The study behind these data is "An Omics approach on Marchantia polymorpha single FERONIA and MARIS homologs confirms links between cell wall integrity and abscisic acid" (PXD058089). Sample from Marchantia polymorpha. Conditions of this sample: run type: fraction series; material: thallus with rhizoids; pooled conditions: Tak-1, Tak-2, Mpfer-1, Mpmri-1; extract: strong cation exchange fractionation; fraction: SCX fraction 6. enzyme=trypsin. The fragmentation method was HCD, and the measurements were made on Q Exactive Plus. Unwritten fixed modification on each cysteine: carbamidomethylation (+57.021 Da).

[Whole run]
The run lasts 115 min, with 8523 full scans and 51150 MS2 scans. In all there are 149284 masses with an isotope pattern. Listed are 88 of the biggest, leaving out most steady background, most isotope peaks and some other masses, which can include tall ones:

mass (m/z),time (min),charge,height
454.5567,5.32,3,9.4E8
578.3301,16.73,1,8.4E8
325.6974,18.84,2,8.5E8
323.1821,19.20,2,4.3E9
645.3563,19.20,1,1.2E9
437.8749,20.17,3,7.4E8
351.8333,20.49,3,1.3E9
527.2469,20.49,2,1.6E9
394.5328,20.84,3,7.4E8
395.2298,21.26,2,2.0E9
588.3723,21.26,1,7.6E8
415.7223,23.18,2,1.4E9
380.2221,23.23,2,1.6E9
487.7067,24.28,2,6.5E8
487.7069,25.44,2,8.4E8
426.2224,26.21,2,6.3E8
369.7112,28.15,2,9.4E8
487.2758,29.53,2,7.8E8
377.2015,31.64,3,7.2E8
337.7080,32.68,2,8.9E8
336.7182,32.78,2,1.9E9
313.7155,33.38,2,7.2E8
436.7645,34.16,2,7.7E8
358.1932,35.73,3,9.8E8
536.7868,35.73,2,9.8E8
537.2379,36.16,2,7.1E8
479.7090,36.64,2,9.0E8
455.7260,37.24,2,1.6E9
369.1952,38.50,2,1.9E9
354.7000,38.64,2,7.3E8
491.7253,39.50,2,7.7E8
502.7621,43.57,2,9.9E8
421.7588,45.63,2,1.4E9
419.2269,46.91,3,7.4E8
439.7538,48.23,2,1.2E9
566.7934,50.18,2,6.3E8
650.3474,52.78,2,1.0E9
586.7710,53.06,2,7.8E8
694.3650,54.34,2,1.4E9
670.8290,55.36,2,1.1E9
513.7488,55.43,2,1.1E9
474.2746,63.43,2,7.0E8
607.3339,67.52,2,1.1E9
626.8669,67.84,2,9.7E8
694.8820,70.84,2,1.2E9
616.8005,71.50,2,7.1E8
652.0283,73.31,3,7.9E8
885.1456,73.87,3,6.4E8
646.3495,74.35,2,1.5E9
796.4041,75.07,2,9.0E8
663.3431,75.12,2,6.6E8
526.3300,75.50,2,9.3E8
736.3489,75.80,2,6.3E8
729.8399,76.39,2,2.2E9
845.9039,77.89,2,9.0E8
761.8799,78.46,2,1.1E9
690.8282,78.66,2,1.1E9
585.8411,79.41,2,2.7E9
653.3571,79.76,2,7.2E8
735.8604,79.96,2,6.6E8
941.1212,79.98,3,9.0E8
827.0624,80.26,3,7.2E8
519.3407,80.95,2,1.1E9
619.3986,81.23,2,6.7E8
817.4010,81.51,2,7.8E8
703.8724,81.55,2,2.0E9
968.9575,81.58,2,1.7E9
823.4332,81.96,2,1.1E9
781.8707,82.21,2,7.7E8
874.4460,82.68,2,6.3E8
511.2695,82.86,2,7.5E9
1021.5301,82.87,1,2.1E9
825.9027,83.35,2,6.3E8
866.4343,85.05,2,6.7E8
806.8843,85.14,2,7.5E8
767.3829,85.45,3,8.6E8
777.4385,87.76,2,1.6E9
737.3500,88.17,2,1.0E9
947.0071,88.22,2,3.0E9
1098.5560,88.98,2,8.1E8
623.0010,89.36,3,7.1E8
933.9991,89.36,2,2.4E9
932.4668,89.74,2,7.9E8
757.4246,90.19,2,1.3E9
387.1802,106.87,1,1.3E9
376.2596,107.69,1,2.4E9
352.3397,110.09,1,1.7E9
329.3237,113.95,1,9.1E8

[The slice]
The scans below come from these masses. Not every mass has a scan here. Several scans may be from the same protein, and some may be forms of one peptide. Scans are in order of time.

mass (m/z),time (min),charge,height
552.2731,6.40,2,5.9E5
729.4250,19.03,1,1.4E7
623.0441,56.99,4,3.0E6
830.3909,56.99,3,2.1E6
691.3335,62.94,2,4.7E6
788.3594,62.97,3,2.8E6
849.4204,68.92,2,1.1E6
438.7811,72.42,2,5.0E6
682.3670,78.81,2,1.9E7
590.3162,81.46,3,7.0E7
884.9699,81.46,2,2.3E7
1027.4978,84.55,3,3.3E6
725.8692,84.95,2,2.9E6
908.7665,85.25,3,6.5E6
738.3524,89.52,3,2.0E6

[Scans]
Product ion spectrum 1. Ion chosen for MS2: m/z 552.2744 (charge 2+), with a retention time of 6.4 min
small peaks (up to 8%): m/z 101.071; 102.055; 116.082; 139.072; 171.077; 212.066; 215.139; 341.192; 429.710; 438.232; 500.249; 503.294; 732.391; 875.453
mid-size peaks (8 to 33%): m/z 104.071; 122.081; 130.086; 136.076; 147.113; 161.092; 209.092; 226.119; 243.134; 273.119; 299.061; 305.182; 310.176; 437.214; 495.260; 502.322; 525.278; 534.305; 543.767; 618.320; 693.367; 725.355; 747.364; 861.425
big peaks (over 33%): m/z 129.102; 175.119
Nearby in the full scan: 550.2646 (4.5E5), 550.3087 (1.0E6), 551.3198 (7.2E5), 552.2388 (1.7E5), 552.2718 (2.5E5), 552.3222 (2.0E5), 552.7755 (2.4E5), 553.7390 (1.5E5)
Putative peptide: NNKEDSLQR [firm]
From: Uncharacterized protein (AXG93_3217s1850, A0A176VWN3)
Peak labels: 175.119 [y1], 503.294 [y4], 618.320 [y5], 747.364 [y6], 875.453 [y7], 438.232 [y7^2], 212.066 [b2-NH3], 543.767 [p-NH3^2], 101.071 [Q immonium], 102.055 [E immonium]

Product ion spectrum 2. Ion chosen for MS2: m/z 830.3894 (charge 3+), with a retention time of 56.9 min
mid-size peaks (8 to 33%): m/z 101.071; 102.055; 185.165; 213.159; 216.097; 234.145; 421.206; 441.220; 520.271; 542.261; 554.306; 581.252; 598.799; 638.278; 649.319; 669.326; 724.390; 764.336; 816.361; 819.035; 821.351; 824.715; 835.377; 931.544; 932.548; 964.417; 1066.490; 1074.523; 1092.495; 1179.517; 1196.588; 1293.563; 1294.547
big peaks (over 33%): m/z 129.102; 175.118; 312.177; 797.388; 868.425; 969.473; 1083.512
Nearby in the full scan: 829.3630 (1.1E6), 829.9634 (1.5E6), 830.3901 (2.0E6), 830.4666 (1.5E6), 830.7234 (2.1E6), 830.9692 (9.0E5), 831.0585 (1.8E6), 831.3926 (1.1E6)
Putative peptide: KYEVEDAEQSNINTAQDLEHR [firm]
From: Eukaryotic translation initiation factor 3 subunit B (AXG93_2646s1190, A0A176W7B0)
Peak labels: 175.118 [y1], 312.177 [y2], 441.220 [y3], 554.306 [y4], 669.326 [y5], 797.388 [y6], 868.425 [y7], 969.473 [y8], 1083.512 [y9], 542.261 [y9^2], 1196.588 [y10], 598.799 [y10^2], 421.206 [b3], 520.271 [b4], 649.319 [b5], 764.336 [b6], 835.377 [b7], 964.417 [b8], 1092.495 [b9], 1179.517 [b10], 1293.563 [b11], 1066.490 [y9-NH3], 581.252 [b10-H2O^2], 638.278 [b11-H2O^2], 824.715 [p-NH3^3], 216.097 [int. QS], 101.071 [Q immonium], 102.055 [E immonium]

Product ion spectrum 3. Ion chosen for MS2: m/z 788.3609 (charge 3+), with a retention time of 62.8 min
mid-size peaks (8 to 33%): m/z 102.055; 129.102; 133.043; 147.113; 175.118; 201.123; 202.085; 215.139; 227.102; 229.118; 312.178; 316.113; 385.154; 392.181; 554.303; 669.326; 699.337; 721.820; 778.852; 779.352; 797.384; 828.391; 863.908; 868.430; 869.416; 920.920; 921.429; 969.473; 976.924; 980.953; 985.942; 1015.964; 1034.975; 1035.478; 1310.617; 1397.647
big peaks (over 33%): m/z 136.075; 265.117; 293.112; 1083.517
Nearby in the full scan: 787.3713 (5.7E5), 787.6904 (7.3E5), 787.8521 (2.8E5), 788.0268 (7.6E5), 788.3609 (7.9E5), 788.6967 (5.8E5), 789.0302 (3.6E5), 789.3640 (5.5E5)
Putative peptide: YEVEDAEQSNINTAQDLEHR as its M+2 isotope [good]; alternatively YEVEDAEQ(+0.98)SNINTAQDLEHR as its M+1 isotope [speculative]
A deamidated peptide is hard to tell from a heavier isotope of the unmodified one.
From: Eukaryotic translation initiation factor 3 subunit B (AXG93_2646s1190, A0A176W7B0)
Peak labels, taking the likeliest candidate: 175.118 [y1], 312.178 [y2], 554.303 [y4], 669.326 [y5], 797.384 [y6], 868.430 [y7], 969.473 [y8], 1083.517 [y9], 699.337 [y12^2], 920.920 [y16^2], 1034.975 [y18^2], 293.112 [b2], 392.181 [b3], 976.924 [y17-NH3^2], 265.117 [a2], 201.123 [int. EV-CO], 229.118 [int. EV], 316.113 [int. EDA], 102.055 [E immonium], 136.075 [Y immonium], 921.429 [y16^2 iso1], 1035.478 [y18^2 iso1]

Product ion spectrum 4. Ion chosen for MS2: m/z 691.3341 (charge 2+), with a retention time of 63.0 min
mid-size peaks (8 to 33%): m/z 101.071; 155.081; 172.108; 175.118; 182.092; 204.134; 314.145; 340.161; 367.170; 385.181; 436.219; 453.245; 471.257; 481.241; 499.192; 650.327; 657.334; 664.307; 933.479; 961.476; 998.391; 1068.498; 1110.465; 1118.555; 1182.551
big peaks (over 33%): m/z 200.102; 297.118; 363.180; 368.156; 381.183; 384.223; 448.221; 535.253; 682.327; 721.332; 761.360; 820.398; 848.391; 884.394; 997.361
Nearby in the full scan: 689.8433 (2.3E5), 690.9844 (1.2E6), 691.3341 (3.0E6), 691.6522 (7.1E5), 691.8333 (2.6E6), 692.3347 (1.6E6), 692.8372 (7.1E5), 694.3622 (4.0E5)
Putative peptide: QANALYWSPM(+15.99)GK [firm]
From: Eukaryotic translation initiation factor 3 subunit B (AXG93_2646s1190, A0A176W7B0)
Peak labels: 204.134 [y2], 448.221 [y4], 535.253 [y5], 721.332 [y6], 884.394 [y7], 1182.551 [y10], 200.102 [b2], 314.145 [b3], 385.181 [b4], 384.223 [y4-CH4SO], 471.257 [y5-CH4SO], 657.334 [y6-CH4SO], 820.398 [y7-CH4SO], 933.479 [y8-CH4SO], 1118.555 [y10-CH4SO], 182.092 [b2-H2O], 297.118 [b3-NH3], 367.170 [b4-H2O], 368.156 [b4-NH3], 481.241 [b5-NH3], 101.071 [a1], 172.108 [a2], 682.327 [p-H2O^2]
Likely interfering peptide: GPSESHSDAEILSPSVDGMR (3+, m/z 690.98): 155.081 [b2], 175.118 [y1], 363.180 [y3], 664.307 [y6], 761.360 [y7], 848.391 [y8], 961.476 [y9], 1110.465 [b11]

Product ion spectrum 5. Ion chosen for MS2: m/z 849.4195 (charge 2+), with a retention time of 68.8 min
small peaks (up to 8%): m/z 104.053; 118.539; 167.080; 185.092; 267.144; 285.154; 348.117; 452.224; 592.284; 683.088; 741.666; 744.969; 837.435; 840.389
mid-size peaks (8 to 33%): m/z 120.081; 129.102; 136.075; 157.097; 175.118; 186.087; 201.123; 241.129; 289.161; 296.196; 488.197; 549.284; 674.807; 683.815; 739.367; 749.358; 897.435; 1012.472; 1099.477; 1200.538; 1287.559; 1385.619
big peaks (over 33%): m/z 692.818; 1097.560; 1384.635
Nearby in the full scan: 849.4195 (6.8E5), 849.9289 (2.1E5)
Putative peptide: LSLPSTSDGTTSVYGGR [firm]
From: Syndetin C-terminal domain-containing protein (Mp_1g19170, A0AAF6ART3)
Peak labels: 175.118 [y1], 289.161 [y3], 452.224 [y4], 739.367 [y7], 897.435 [y9], 1012.472 [y10], 1200.538 [y12], 1287.559 [y13], 1384.635 [y14], 692.818 [y14^2], 749.358 [y15^2], 201.123 [b2], 683.815 [y14-H2O^2], 296.196 [b3-H2O], 157.097 [int. PS-CO], 167.080 [int. PS-H2O], 185.092 [int. PS], 488.197 [int. PSTSD], 136.075 [Y immonium]

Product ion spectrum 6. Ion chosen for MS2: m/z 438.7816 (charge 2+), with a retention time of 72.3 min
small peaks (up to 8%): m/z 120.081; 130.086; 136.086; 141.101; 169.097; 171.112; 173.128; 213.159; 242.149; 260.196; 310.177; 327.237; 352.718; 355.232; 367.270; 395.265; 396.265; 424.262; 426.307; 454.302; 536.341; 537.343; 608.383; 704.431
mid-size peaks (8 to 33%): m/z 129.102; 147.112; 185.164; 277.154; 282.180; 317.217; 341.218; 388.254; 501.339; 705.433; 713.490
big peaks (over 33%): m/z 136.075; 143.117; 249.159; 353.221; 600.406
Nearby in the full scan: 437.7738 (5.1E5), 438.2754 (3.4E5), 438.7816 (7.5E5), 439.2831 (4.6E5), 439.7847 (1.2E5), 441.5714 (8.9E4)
Putative peptide: YIVLAGLK [firm]
From: Eukaryotic translation initiation factor 3 subunit B (AXG93_2646s1190, A0A176W7B0)
Peak labels: 147.112 [y1], 260.196 [y2], 317.217 [y3], 388.254 [y4], 501.339 [y5], 600.406 [y6], 713.490 [y7], 277.154 [b2], 129.102 [y1-H2O], 130.086 [y1-NH3], 249.159 [a2], 143.117 [int. GL-CO], 171.112 [int. GL], 185.164 [int. IV-CO], 213.159 [int. IV], 242.149 [int. LAG], 341.218 [int. VLAG], 355.232 [int. LAGL], 136.075 [Y immonium]

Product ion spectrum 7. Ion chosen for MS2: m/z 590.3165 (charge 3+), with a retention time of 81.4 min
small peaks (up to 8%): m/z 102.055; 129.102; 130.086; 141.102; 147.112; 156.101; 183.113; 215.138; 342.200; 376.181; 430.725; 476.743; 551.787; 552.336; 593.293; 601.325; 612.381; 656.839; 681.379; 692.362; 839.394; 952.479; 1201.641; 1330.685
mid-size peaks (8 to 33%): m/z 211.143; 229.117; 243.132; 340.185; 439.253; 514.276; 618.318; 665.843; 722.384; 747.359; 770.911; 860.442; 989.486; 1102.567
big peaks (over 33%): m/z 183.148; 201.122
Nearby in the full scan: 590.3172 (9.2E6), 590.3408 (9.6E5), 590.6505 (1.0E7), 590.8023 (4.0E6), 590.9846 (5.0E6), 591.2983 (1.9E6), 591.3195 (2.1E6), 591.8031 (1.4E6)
Putative peptide: DIPIEVLELENKNDK [firm]
From: Eukaryotic translation initiation factor 3 subunit B (AXG93_2646s1190, A0A176W7B0)
Peak labels: 147.112 [y1], 376.181 [y3], 618.318 [y5], 747.359 [y6], 860.442 [y7], 430.725 [y7^2], 989.486 [y8], 1102.567 [y9], 551.787 [y9^2], 1201.641 [y10], 601.325 [y10^2], 1330.685 [y11], 665.843 [y11^2], 722.384 [y12^2], 770.911 [y13^2], 514.276 [y13^3], 229.117 [b2], 439.253 [b4], 129.102 [y1-H2O], 130.086 [y1-NH3], 656.839 [y11-H2O^2], 201.122 [a2], 183.148 [int. IP-CO], 211.143 [int. IP], 215.138 [int. IE-CO], 243.132 [int. IE], 340.185 [int. PIE], 342.200 [int. IEV], 552.336 [int. PIEVL], 681.379 [int. PIEVLE], 102.055 [E immonium]

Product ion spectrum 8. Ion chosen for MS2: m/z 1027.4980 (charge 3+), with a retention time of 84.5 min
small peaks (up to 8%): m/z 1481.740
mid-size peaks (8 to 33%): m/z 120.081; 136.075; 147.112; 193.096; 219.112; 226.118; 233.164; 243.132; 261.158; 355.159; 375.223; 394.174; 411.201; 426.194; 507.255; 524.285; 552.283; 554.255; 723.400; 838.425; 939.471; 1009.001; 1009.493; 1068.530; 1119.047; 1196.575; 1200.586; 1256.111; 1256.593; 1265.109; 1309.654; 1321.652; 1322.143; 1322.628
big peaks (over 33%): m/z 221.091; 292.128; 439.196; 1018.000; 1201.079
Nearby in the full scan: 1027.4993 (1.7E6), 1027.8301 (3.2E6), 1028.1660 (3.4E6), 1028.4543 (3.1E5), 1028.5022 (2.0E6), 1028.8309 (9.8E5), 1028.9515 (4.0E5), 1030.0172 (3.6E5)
Putative peptide: GYAFIEYTTPQEAQTAIEQTN(+0.98)GYKLDK [firm]
From: Eukaryotic translation initiation factor 3 subunit B (AXG93_2646s1190, A0A176W7B0)
Peak labels: 147.112 [y1], 375.223 [y3], 723.400 [y6], 838.425 [y7], 939.471 [y8], 1196.575 [y10], 1309.654 [y11], 1481.740 [y13], 1018.000 [y18^2], 1068.530 [y19^2], 1119.047 [y20^2], 1200.586 [y21^2], 1265.109 [y22^2], 1321.652 [y23^2], 221.091 [b2], 292.128 [b3], 439.196 [b4], 552.283 [b5], 411.201 [y7-NH3^2], 1009.001 [y18-H2O^2], 1009.493 [y18-NH3^2], 1256.593 [y22-NH3^2], 193.096 [a2], 524.285 [a5], 219.112 [int. AF], 226.118 [int. PQ], 233.164 [int. FI-CO], 243.132 [int. IE], 261.158 [int. FI], 355.159 [int. PQE], 426.194 [int. PQEA], 554.255 [int. PQEAQ], 120.081 [F immonium], 136.075 [Y immonium], 1201.079 [y21^2 iso1], 1322.143 [y23^2 iso1]

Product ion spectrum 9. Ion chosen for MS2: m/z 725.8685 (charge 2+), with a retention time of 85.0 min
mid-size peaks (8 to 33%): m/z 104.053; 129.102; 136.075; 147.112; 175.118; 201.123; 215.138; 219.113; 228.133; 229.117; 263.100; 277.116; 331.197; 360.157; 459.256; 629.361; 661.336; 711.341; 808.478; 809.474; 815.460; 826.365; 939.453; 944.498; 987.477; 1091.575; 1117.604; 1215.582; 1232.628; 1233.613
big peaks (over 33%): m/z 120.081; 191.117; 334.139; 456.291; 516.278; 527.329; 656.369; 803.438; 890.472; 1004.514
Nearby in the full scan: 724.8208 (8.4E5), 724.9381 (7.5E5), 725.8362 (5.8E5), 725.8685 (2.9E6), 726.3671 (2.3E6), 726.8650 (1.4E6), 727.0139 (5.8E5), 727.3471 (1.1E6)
Putative peptide: AFDLNSFEAPIAR [firm]
From: Small ribosomal subunit protein mS23 (AXG93_3546s1150, A0A176WQG6)
Peak labels: 175.118 [y1], 456.291 [y4], 527.329 [y5], 656.369 [y6], 803.438 [y7], 890.472 [y8], 1004.514 [y9], 1117.604 [y10], 1232.628 [y11], 219.113 [b2], 334.139 [b3], 987.477 [y9-NH3], 191.117 [a2], 201.123 [int. DL-CO], 228.133 [int. LN], 229.117 [int. DL], 263.100 [int. FD], 277.116 [int. FE], 120.081 [F immonium]

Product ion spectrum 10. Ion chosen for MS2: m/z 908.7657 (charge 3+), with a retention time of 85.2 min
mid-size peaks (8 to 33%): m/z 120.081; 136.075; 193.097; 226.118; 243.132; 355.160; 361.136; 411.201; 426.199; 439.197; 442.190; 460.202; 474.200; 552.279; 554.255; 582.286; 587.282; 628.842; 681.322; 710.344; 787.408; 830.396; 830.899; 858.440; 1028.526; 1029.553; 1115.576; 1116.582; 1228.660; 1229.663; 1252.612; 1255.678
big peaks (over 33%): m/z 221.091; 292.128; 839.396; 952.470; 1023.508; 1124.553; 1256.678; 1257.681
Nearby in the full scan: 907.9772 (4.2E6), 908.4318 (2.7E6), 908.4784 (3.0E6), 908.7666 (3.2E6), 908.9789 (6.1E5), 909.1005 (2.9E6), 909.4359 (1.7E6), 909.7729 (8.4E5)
Putative peptide: GYAFIEYTTPQEAQTAIEQTNGYK as its M+1 isotope [firm]
From: Eukaryotic translation initiation factor 3 subunit B (AXG93_2646s1190, A0A176W7B0)
Peak labels: 582.286 [y5], 710.344 [y6], 952.470 [y8], 1023.508 [y9], 1124.553 [y10], 1252.612 [y11], 221.091 [b2], 292.128 [b3], 439.197 [b4], 552.279 [b5], 681.322 [b6], 830.396 [y15-H2O^2], 830.899 [y15-NH3^2], 193.097 [a2], 411.201 [a4], 226.118 [int. PQ], 243.132 [int. IE], 355.160 [int. PQE], 426.199 [int. PQEA], 554.255 [int. PQEAQ], 120.081 [F immonium], 136.075 [Y immonium]

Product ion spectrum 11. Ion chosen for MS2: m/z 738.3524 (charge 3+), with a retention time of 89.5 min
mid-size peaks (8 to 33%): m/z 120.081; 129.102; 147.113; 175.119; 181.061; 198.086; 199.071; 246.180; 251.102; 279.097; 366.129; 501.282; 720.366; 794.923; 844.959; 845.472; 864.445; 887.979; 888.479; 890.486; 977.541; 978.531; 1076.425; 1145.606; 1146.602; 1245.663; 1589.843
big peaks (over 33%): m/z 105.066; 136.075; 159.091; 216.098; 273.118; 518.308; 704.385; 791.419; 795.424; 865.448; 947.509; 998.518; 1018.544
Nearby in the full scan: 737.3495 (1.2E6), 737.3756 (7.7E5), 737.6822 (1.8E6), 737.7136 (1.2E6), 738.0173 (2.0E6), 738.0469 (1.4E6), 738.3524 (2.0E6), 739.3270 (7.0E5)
Putative peptide: GSADDFATGGTGGVAGVSWPVFR as its M+2 isotope [good]
From: Eukaryotic translation initiation factor 3 subunit B (AXG93_2646s1190, A0A176W7B0)
Peak labels: 175.119 [y1], 518.308 [y4], 704.385 [y5], 791.419 [y6], 890.486 [y7], 947.509 [y8], 1018.544 [y9], 216.098 [b3], 501.282 [y4-NH3], 198.086 [b3-H2O], 1076.425 [b13-H2O], 273.118 [int. GGTG], 120.081 [F immonium], 159.091 [W immonium]

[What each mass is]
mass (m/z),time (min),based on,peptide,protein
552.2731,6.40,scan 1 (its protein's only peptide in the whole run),NNKEDSLQR,Uncharacterized protein (A0A176VWN3) (rests on one peptide)
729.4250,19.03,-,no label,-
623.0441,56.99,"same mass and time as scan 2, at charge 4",KYEVEDAEQSNINTAQDLEHR,Eukaryotic translation initiation factor 3 subunit B (A0A176W7B0)
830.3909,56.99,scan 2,KYEVEDAEQSNINTAQDLEHR,Eukaryotic translation initiation factor 3 subunit B (A0A176W7B0)
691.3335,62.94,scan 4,QANALYWSPM(+15.99)GK,Eukaryotic translation initiation factor 3 subunit B (A0A176W7B0)
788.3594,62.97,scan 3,YEVEDAEQSNINTAQDLEHR as its M+2 isotope,Eukaryotic translation initiation factor 3 subunit B (A0A176W7B0)
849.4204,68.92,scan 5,LSLPSTSDGTTSVYGGR,Syndetin C-terminal domain-containing protein (A0AAF6ART3)
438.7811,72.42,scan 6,YIVLAGLK,Eukaryotic translation initiation factor 3 subunit B (A0A176W7B0)
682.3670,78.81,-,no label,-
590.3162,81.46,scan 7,DIPIEVLELENKNDK,Eukaryotic translation initiation factor 3 subunit B (A0A176W7B0)
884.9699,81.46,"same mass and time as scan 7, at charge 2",DIPIEVLELENKNDK,Eukaryotic translation initiation factor 3 subunit B (A0A176W7B0)
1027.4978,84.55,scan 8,GYAFIEYTTPQEAQTAIEQTN(+0.98)GYKLDK,Eukaryotic translation initiation factor 3 subunit B (A0A176W7B0)
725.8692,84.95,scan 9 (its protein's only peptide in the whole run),AFDLNSFEAPIAR,Small ribosomal subunit protein mS23 (A0A176WQG6) (rests on one peptide)
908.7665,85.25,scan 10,GYAFIEYTTPQEAQTAIEQTNGYK as its M+1 isotope,Eukaryotic translation initiation factor 3 subunit B (A0A176W7B0)
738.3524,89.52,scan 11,GSADDFATGGTGGVAGVSWPVFR as its M+2 isotope,Eukaryotic translation initiation factor 3 subunit B (A0A176W7B0)

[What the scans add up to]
- Scans 2, 3, 4, 6, 7, 8, 10 and 11: 8 peptides of Eukaryotic translation initiation factor 3 subunit B (AXG93_2646s1190, A0A176W7B0). These scans cover residues 120-146, 313-335, 472-486, 535-554 and 654-674 of its 740 residues.